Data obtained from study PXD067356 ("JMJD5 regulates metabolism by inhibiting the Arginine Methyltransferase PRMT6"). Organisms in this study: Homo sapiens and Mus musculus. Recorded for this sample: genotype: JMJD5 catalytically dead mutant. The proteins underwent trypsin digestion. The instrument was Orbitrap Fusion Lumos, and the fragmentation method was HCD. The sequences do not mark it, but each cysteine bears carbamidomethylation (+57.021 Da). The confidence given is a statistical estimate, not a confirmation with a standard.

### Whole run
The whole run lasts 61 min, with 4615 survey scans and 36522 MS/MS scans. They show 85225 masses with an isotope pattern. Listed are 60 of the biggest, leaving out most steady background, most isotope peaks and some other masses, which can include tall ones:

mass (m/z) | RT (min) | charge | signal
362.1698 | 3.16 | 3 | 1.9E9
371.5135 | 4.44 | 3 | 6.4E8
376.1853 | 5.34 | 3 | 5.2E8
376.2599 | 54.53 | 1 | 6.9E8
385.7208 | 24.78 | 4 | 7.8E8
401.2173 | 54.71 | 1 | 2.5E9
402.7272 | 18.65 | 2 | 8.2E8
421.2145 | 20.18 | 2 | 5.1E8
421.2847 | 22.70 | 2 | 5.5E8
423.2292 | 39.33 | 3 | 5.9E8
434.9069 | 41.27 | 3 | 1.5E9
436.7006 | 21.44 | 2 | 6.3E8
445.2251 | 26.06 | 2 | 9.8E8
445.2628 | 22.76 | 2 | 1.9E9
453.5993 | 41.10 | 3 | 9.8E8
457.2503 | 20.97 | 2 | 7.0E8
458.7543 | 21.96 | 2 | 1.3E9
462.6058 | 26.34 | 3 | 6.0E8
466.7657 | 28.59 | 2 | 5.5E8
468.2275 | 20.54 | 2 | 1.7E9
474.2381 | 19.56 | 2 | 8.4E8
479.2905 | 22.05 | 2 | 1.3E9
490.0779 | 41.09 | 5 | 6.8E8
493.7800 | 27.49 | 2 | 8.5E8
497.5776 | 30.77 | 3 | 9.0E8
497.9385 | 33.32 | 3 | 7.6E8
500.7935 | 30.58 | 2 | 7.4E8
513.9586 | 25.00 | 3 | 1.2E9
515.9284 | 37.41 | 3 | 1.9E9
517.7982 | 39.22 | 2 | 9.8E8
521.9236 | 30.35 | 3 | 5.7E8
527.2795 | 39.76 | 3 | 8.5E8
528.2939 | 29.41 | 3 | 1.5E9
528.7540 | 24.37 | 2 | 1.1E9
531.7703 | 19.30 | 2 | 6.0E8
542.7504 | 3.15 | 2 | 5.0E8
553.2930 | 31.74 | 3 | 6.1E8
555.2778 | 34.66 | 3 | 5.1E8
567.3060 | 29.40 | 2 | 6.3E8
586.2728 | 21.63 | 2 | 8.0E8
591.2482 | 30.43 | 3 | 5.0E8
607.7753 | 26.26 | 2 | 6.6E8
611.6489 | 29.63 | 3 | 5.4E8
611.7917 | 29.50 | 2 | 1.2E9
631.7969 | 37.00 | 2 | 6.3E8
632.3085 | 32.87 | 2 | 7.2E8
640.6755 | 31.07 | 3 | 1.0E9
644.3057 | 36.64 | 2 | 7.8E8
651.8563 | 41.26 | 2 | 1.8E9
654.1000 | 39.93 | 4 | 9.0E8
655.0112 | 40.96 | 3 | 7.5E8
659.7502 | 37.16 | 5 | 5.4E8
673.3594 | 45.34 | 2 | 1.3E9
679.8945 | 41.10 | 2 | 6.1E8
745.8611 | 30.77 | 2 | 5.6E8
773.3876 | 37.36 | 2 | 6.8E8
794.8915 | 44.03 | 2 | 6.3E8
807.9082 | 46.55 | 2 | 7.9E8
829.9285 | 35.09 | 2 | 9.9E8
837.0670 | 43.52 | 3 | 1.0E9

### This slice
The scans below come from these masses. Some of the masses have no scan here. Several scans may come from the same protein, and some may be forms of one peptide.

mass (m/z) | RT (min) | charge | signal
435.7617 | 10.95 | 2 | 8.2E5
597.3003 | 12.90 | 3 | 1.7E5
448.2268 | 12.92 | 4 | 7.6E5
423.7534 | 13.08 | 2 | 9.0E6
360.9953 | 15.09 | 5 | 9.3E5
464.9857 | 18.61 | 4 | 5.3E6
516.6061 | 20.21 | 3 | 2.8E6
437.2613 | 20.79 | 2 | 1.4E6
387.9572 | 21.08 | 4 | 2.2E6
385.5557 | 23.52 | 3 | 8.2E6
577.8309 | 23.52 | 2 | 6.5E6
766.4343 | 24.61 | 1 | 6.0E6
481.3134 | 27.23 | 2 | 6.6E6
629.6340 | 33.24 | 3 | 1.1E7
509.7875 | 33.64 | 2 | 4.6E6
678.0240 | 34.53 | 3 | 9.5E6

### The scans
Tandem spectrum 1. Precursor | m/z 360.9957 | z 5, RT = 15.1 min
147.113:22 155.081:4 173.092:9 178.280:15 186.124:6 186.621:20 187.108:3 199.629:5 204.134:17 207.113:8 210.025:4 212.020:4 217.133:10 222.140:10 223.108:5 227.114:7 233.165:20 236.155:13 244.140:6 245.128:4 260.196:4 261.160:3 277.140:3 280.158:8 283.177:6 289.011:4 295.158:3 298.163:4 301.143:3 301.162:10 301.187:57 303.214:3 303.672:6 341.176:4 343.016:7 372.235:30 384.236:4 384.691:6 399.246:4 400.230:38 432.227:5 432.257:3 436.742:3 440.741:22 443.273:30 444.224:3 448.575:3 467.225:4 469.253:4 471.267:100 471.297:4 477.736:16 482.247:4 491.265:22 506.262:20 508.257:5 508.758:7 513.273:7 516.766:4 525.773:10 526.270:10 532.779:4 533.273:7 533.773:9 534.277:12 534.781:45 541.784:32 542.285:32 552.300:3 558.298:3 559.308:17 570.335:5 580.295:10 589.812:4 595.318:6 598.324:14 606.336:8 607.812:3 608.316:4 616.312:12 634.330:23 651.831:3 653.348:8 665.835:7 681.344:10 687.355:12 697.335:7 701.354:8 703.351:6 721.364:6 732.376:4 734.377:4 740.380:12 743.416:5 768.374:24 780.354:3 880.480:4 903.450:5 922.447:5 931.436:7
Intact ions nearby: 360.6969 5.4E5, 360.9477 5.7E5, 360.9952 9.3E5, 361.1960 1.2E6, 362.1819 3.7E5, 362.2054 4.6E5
Putative peptide: VSRGVAYSTHRTNAPGK
Posterior probability: 0.99
Other candidates: -
Protein: Rho guanine nucleotide exchange factor TIAM2 (TIAM2, Q8IVF5)
Fragment assignments: y3+ 301.187, y10++ 534.781, b4+ 400.230, a4+ 372.235, y8++ 440.741, y1+ 147.113, y9++ 491.265, y2+ 204.134, y11++ 616.312, int. SRG 301.162, y10-NH3++ 526.270, y10-H2O++ 525.773, b15+++ 533.273, y3-H2O+ 283.177, y2-H2O+ 186.124, y14-NH3++ 721.364, y8-NH3++ 432.227, y7+ 743.416, b6+ 570.335, int. RGVA 384.236, int. STHR 482.247, y8+ 880.480, y12++ 651.831, b2+ 187.108

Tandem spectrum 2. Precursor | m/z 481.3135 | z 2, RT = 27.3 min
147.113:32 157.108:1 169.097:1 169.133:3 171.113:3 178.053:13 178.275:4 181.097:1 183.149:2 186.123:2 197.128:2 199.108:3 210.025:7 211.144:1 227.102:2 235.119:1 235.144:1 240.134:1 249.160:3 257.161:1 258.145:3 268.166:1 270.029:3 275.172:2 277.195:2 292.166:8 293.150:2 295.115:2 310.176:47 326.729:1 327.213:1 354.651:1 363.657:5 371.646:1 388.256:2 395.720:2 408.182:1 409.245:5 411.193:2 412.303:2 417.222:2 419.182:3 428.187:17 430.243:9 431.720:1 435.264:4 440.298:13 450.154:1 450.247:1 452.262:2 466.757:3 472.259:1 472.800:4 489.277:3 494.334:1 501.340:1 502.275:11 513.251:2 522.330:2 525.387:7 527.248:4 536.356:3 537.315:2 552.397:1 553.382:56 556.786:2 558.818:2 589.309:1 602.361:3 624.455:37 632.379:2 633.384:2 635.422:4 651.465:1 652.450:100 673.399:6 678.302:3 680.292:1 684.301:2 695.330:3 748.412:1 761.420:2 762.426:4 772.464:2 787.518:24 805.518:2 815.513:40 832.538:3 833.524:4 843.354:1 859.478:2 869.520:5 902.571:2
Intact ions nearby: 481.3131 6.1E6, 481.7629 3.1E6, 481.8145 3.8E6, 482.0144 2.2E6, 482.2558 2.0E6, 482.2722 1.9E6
Putative peptide: RAVILVYK
Posterior probability: 0.99
Other candidates: -
Protein: Rho guanine nucleotide exchange factor TIAM2 (TIAM2, Q8IVF5)
Fragment assignments: b6+ 652.450, b5+ 553.382, y2+ 310.176, b7+ 815.513, a6+ 624.455, y1+ 147.113, a7+ 787.518, b4+ 440.298, y2-H2O+ 292.166, a5+ 525.387, y3+ 409.245, precursor-NH3++ 472.800, b5-NH3+ 536.356, int. AV 171.113, a4+ 412.303, y4+ 522.330, y7+ 805.518, y2-NH3+ 293.150, b5++ 277.195, b3+ 327.213, b6++ 326.729

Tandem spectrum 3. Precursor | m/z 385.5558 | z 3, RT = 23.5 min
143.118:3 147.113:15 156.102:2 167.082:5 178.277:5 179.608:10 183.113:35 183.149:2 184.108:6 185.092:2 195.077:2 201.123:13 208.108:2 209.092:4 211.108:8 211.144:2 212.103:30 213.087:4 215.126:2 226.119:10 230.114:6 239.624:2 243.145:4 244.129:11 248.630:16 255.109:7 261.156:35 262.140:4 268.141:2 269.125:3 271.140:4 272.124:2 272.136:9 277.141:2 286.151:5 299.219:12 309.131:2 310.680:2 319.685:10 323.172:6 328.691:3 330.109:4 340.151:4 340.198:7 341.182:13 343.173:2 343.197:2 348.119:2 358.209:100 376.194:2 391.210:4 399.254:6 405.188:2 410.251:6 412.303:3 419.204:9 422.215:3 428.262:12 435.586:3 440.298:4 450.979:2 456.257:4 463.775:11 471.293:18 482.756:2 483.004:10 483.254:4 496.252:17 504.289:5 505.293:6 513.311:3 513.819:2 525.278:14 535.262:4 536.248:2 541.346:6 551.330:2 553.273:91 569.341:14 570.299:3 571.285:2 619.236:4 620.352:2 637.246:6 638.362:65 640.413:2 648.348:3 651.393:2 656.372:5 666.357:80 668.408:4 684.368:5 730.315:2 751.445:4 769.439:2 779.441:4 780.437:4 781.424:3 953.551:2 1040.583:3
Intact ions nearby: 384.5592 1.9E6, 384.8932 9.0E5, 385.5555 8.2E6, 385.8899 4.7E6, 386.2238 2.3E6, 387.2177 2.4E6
Putative peptide: EVERGIIPNK
Posterior probability: 0.99
Other candidates: -
Protein: Tight junction protein 1 (TJP1, Q07157)
Fragment assignments: y3+ 358.209, b5-H2O+ 553.273, b6-H2O+ 666.357, y2+ 261.156, int. PN 212.103, y4+ 471.293, b4-H2O+ 496.252, b4-H2O++ 248.630, y1+ 147.113, y3-NH3+ 341.182, a2+ 201.123, y2-NH3+ 244.129, y8++ 463.775, y3++ 179.608, b2-H2O+ 211.108, y3-H2O+ 340.198, int. PN-CO 184.108, y7++ 399.254, b6+ 684.368, int. ER 286.151, a6+ 656.372, y2-H2O+ 243.145, int. RGII 440.298, b7-H2O+ 779.441, b3-H2O+ 340.151, int. ERGI 456.257, y9++ 513.311, b5+ 571.285, b5-H2O++ 277.141, int. ERG 343.173, int. IP-CO 183.149, int. IP 211.144, int. ER-H2O 268.141

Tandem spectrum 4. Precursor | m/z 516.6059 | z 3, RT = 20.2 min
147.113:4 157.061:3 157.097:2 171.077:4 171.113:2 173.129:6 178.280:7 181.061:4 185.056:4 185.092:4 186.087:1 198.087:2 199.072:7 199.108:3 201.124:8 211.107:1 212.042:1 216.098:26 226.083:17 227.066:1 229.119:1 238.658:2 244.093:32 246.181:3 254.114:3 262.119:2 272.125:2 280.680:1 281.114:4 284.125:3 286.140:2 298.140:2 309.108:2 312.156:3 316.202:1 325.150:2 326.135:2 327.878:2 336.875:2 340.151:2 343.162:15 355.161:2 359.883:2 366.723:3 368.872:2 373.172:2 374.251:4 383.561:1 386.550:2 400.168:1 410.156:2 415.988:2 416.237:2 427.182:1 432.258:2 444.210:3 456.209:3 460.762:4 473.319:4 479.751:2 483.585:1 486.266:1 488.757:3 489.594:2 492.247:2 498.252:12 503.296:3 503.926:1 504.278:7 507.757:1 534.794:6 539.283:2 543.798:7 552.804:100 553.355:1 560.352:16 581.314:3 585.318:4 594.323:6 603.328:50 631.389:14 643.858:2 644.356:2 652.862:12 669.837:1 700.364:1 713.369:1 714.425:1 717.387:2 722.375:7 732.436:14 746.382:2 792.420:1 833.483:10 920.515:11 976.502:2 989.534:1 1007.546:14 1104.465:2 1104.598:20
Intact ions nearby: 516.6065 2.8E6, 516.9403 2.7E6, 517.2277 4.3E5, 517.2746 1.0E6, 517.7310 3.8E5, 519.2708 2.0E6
Putative peptide: NEVTPSSTTASVARK
Posterior probability: 0.99
Other candidates: -
Protein: Abnormal spindle-like microcephaly-associated protein (ASPM, Q8IZT6)
Fragment assignments: y11++ 552.804, y12++ 603.328, b2+ 244.093, a2+ 216.098, y11+ 1104.598, b2-H2O+ 226.083, y5+ 560.352, b3+ 343.162, y10+ 1007.546, y6+ 631.389, y7+ 732.436, y13++ 652.862, y9+ 920.515, y8+ 833.483, int. VT 201.124, y10++ 504.278, y11-H2O++ 543.798, int. VT-CO 173.129, y12-H2O++ 594.323, y3+ 374.251, y1+ 147.113, int. PS 185.092, y4+ 473.319, y9++ 460.762, int. TP 199.108, y7++ 366.723, b4+ 444.210, int. PSS-H2O 254.114, b3-NH3+ 326.135, int. VA 171.113, y13-H2O++ isotope 644.356, y13-H2O++ 643.858, int. PS-CO 157.097, int. TPSS 373.172, int. PSS 272.125, y14++ 717.387, b3-H2O+ 325.150, int. TPS 286.140, y10-H2O+ 989.534, y7-H2O+ 714.425, b2-NH3+ 227.066, int. EV-H2O 211.107, y5++ 280.680, y6++ 316.202, int. EV 229.119, b4-NH3+ 427.182

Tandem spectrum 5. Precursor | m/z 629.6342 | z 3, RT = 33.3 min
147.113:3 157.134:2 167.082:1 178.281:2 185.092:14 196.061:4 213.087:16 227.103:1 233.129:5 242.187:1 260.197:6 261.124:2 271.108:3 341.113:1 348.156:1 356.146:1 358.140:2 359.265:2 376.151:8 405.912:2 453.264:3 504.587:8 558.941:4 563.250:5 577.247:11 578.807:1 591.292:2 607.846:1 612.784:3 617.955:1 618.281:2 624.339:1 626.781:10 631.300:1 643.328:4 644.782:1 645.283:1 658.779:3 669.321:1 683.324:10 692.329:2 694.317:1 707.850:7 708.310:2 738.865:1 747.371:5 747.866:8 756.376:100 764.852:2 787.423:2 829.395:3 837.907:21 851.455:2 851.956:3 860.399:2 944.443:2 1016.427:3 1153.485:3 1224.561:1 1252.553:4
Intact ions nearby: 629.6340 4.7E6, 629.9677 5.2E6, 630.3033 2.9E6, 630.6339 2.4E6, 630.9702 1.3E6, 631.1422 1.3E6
Putative peptide: DPYPEEMMRQNHVLK
Posterior probability: 0.99
Other candidates: -
Protein: Tight junction protein 1 (TJP1, Q07157)
Fragment assignments: y12++ 756.376, y13++ 837.907, b2+ 213.087, a2+ 185.092, y12+++ 504.587, b3+ 376.151, y12-NH3++ 747.866, y11++ 707.850, y2+ 260.197, int. PY-CO 233.129, y12-H2O++ 747.371, y10++ 643.328, y13+++ 558.941, y1+ 147.113, y13-NH3++ 829.395, int. PY 261.124, b3-H2O+ 358.140, y14+++ 591.292, y3+ 359.265, y9++ 578.807, int. PE 227.103, y2-H2O+ 242.187, a3+ 348.156, int. PEE 356.146

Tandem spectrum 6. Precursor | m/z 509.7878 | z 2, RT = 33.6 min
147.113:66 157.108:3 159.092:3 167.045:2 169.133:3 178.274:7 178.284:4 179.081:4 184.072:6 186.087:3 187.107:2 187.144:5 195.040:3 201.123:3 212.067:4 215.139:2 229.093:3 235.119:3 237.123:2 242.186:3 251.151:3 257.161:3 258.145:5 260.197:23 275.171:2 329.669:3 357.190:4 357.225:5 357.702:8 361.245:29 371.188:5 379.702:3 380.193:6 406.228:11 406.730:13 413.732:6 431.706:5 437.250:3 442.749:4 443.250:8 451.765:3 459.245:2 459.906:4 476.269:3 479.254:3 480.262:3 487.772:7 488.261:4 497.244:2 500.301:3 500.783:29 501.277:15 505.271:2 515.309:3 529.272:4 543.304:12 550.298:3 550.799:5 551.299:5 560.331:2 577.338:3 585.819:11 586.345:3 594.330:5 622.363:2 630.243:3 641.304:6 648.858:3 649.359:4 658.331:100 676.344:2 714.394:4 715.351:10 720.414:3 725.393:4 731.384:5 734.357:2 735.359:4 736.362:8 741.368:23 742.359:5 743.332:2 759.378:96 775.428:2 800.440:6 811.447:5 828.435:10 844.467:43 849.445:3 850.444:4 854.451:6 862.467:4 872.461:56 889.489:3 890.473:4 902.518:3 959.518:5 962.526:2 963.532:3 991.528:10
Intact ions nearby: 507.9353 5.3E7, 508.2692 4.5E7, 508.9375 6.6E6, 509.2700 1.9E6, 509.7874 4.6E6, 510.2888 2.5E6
Putative peptide: RSLWDTIK
Posterior probability: 0.99
Other candidates: -
Protein: Abnormal spindle-like microcephaly-associated protein (ASPM, Q8IZT6)
Fragment assignments: b5+ 658.331, b6+ 759.378, y1+ 147.113, b7+ 872.461, a7+ 844.467, precursor-H2O++ 500.783, y3+ 361.245, y2+ 260.197, b6-H2O+ 741.368, precursor-NH3++ 501.277, b4+ 543.304, b7-H2O+ 854.451, b6++ 380.193, b5-NH3+ 641.304, b6-NH3+ 742.359, a6+ 731.384, int. TI-CO 187.144, b3+ 357.225, b6-H2O++ 371.188, y7+ 862.467, int. SL 201.123, y2-H2O+ 242.186, a4+ 515.309, imm W 159.092, b5++ 329.669, y4+ 476.269, int. TI 215.139, y6+ 775.428, y4-NH3+ 459.245

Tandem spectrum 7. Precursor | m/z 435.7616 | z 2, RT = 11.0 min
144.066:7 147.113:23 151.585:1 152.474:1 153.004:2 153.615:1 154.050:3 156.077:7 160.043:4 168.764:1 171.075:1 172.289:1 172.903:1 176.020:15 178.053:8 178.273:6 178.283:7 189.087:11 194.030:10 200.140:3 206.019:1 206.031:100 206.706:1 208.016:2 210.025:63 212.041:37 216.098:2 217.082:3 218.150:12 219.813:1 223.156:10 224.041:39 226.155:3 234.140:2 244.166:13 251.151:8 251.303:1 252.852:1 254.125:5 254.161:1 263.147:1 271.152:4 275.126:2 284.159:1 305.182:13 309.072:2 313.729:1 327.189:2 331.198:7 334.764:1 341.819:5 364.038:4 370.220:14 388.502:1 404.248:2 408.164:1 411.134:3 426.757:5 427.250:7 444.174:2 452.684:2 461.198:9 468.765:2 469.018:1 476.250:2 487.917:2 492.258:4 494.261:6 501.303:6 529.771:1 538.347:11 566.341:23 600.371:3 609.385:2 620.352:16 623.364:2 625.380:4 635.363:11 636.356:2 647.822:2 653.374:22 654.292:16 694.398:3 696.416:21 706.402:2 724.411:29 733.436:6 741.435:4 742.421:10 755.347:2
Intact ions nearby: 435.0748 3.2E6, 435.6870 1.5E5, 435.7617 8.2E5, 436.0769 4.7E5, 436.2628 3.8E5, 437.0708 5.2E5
Putative peptide: NRVPVSAK
Posterior probability: 0.99
Other candidates: -
Protein: Rho guanine nucleotide exchange factor TIAM2 (TIAM2, Q8IVF5)
Fragment assignments: b7+ 724.411, y1+ 147.113, b5+ 566.341, b6+ 653.374, a7+ 696.416, b3+ 370.220, y3+ 305.182, y2+ 218.150, b6-H2O+ 635.363, a5+ 538.347, precursor-NH3++ 427.250, y5+ 501.303, precursor-H2O++ 426.757, b2-NH3+ 254.125, b2+ 271.152, a6+ 625.380, y2-H2O+ 200.140, y6+ 600.371, b6++ 327.189, b7-H2O+ 706.402, b4++ 234.140, y4+ 404.248, int. PVS 284.159

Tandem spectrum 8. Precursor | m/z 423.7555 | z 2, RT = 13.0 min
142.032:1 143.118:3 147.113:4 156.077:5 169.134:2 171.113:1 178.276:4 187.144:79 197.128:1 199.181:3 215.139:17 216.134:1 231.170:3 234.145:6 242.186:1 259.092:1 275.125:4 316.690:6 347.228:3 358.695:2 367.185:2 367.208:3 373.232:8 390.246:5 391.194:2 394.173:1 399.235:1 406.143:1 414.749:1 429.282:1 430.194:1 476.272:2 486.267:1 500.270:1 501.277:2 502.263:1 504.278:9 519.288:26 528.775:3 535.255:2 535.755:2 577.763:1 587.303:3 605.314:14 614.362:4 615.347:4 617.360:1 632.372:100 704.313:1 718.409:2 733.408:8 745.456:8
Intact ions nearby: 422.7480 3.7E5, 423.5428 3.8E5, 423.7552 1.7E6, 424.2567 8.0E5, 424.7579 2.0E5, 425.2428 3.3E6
Putative peptide: TLIERSK
Posterior probability: 0.99
Other candidates: -
Protein: Tight junction protein 1 (TJP1, Q07157) (or a close relative)
Fragment assignments: y5+ 632.372, a2+ 187.144, y4+ 519.288, b2+ 215.139, y6++ 373.232, y6+ 745.456, y2+ 234.145, y5++ 316.690, y3+ 390.246, y1+ 147.113, y5-H2O+ 614.362, y5-NH3+ 615.347, y4-H2O+ 501.277, precursor-H2O++ 414.749, y4-NH3+ 502.263, b2-H2O+ 197.128, int. IER 399.235, int. IERS 486.267, y2-H2O+ 216.134

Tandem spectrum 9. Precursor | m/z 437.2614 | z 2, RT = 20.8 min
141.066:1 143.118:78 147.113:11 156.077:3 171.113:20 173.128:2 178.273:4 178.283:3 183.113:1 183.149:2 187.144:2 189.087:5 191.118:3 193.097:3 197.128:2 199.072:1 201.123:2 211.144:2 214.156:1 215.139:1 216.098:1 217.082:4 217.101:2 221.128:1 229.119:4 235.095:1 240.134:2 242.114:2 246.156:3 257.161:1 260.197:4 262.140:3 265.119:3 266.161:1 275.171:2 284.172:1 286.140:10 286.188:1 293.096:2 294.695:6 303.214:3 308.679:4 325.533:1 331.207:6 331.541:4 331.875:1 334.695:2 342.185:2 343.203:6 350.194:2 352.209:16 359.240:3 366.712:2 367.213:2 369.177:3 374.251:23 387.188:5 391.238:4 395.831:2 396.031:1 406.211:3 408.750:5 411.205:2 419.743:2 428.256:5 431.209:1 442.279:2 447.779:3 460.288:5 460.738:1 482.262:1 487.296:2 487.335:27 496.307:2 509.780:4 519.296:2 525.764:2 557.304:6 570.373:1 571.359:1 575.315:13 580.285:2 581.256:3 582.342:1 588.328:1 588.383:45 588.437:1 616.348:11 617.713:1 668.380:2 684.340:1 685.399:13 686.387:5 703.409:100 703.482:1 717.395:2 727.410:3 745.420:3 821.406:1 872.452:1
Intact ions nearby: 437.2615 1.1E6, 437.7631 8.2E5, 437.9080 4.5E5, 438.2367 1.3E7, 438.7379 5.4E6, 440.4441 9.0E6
Putative peptide: GLDTLARK
Posterior probability: 0.99
Other candidates: -
Protein: Rho guanine nucleotide exchange factor TIAM2 (TIAM2, Q8IVF5)
Fragment assignments: y6+ 703.409, a2+ 143.118, y5+ 588.383, y4+ 487.335, y3+ 374.251, b2+ 171.113, y6++ 352.209, y6-H2O+ 685.399, y1+ 147.113, b3+ 286.140, y5++ 294.695, y6-H2O++ 343.203, precursor-H2O++ 428.256, y6-NH3+ 686.387, b4+ 387.188, y7++ 408.750, int. DT-CO 189.087, int. DT 217.082, int. LD 229.119, b7+ 727.410, y2+ 303.214, b4-H2O+ 369.177, int. TL-H2O 197.128, int. LD-CO 201.123, int. TL-CO 187.144, int. TLAR 442.279, y5-NH3+ 571.359, int. DT-H2O 199.072, int. TL 215.139, y5-H2O+ 570.373, y2-NH3+ 286.188, b5-H2O+ 482.262

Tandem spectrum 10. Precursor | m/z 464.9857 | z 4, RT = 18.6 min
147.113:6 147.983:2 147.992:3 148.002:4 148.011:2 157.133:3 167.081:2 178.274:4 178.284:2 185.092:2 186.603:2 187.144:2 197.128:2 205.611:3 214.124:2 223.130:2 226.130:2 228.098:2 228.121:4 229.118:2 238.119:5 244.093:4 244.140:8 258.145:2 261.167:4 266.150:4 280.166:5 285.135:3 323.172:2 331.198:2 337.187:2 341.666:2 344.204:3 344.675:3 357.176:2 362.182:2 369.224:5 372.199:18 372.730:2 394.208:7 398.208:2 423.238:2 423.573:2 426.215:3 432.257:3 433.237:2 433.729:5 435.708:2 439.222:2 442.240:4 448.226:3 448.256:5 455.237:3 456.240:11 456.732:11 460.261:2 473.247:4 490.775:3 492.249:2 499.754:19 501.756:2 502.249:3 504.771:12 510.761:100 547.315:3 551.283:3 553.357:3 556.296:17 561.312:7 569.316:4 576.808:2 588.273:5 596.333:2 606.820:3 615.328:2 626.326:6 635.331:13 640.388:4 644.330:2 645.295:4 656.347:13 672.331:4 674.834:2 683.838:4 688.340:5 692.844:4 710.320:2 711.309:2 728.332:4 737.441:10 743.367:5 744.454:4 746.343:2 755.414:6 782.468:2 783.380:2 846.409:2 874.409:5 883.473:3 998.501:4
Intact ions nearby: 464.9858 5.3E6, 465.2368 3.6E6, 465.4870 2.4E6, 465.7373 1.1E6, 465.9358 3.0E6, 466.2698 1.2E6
Putative peptide: RSQTDGTLDQVSHREK
Posterior probability: 0.99
Other candidates: -
Protein: Rho guanine nucleotide exchange factor TIAM2 (TIAM2, Q8IVF5)
Fragment assignments: y8++ 499.754, b3+ 372.199, y9++ 556.296, y5+ 656.347, y11++ 635.331, b2+ 244.140, y1+ 147.113, y6+ 755.414, y11-H2O++ 626.326, b5+ 588.273, y13++ 743.367, y7-NH3++ 433.729, b7-H2O+ 728.332, y12++ 692.844, b4+ 473.247, y12-H2O++ 683.838, b6+ 645.295, y7++ 442.240, y4+ 569.316, y8+ 998.501, b4-H2O++ 228.121, y10++ 606.820, b4-H2O+ 455.237, a3+ 344.204, y7+ 883.473, y3+ 432.257, y7-H2O++ 433.237, b7+ 746.343, int. LDQ 357.176, y2-H2O+ 258.145, b2-H2O+ 226.130, b3++ 186.603

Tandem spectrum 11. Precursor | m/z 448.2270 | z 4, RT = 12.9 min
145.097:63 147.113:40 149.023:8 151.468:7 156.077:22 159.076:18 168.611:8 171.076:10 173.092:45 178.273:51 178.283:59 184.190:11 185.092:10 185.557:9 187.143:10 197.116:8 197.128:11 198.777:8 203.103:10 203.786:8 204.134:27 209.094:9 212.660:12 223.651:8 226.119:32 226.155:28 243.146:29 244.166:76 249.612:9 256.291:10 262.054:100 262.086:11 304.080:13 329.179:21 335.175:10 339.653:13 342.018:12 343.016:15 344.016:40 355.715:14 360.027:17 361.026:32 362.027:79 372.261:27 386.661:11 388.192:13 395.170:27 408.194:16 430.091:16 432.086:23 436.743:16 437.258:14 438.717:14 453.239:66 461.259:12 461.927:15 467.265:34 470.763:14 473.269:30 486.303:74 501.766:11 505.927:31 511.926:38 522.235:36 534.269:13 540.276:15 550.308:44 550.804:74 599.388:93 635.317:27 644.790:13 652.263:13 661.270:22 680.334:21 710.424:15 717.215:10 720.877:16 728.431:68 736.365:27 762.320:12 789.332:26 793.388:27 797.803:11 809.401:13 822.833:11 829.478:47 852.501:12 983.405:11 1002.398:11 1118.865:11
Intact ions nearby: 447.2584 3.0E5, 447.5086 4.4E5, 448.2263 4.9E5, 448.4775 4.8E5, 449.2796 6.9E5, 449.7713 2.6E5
Putative peptide: ATCTRENQTEINKPK
Posterior probability: 0.99
Other candidates: -
Protein: Abnormal spindle-like microcephaly-associated protein (ASPM, Q8IZT6)
Fragment assignments: y5+ 599.388, y2+ 244.166, y4+ 486.303, y6+ 728.431, a2+ 145.097, y7+ 829.478, b2+ 173.092, y1+ 147.113, y2-H2O+ 226.155, y3+ 372.261, y12-NH3++ 720.877, y6-H2O+ 710.424, y8-NH3++ 470.763, y6-H2O++ 355.715, y13++ 809.401

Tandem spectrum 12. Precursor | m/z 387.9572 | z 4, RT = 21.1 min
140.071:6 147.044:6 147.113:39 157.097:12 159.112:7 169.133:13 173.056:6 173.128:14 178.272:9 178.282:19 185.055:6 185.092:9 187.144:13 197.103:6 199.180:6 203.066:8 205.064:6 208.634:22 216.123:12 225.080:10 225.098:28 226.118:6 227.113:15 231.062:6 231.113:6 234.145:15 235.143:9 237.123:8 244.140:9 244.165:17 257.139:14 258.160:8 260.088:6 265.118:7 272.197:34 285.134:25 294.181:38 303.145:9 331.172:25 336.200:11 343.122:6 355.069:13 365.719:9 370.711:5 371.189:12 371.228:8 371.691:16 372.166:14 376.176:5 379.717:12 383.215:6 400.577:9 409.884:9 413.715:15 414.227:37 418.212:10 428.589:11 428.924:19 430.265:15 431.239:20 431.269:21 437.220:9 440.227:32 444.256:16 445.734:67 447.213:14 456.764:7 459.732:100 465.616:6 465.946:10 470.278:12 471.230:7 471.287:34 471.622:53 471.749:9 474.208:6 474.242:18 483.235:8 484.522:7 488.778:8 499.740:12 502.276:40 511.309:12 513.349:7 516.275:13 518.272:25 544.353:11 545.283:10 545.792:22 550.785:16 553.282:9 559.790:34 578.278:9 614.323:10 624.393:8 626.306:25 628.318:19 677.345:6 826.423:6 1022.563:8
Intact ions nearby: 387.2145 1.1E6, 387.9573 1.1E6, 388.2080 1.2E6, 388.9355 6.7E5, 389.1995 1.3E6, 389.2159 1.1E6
Putative peptide: SRSLARSCLSHFK
Posterior probability: 0.99
Other candidates: -
Protein: Rho guanine nucleotide exchange factor TIAM2 (TIAM2, Q8IVF5)
Fragment assignments: b8++ 459.732, y1+ 147.113, y2+ 294.181, b10++ 559.790, y4+ 518.272, b3+ 331.172, y3+ 431.239, b11++ 628.318, b10-H2O++ 550.785, b4+ 444.256, b2-NH3+ 227.113, int. SHF 372.166, b9++ 516.275, y3++ 216.123, b7++ 379.717, b6++ 336.200, y5-NH3+ 614.323, y9++ 553.282, b2+ 244.140, b7-H2O++ 370.711

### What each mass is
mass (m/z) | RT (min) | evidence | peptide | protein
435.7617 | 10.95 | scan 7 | NRVPVSAK | TIAM2
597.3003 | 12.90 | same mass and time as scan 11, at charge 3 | ATCTRENQTEINKPK | ASPM
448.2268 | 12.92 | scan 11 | ATCTRENQTEINKPK | ASPM
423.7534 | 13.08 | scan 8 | TLIERSK | TJP1 (or a close relative)
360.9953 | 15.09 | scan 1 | VSRGVAYSTHRTNAPGK | TIAM2
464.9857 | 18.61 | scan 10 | RSQTDGTLDQVSHREK | TIAM2
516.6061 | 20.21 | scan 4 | NEVTPSSTTASVARK | ASPM
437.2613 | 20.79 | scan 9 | GLDTLARK | TIAM2
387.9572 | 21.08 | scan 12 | SRSLARSCLSHFK | TIAM2
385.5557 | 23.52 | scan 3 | EVERGIIPNK | TJP1
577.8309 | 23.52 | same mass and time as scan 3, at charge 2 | EVERGIIPNK | TJP1
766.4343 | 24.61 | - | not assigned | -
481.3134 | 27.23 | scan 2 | RAVILVYK | TIAM2
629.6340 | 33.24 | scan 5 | DPYPEEMMRQNHVLK | TJP1
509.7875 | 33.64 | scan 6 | RSLWDTIK | ASPM
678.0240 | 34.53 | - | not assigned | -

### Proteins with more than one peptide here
- Scans 1, 2, 7, 9, 10 and 12: 6 peptides of Rho guanine nucleotide exchange factor TIAM2 (TIAM2, Q8IVF5). These scans cover residues 57-69, 85-101, 770-777, 1035-1050, 1357-1364 and 1481-1488 of its 1701 residues.
- Scans 3, 5 and 8: 3 peptides of Tight junction protein 1 (TJP1, Q07157). These scans cover residues 247-253, 568-577 and 1006-1020 of its 1748 residues. 1 of the peptides could also come from a close relative.
- Scans 4, 6 and 11: 3 peptides of Abnormal spindle-like microcephaly-associated protein (ASPM, Q8IZT6). These scans cover residues 148-155, 502-516 and 560-574 of its 3477 residues.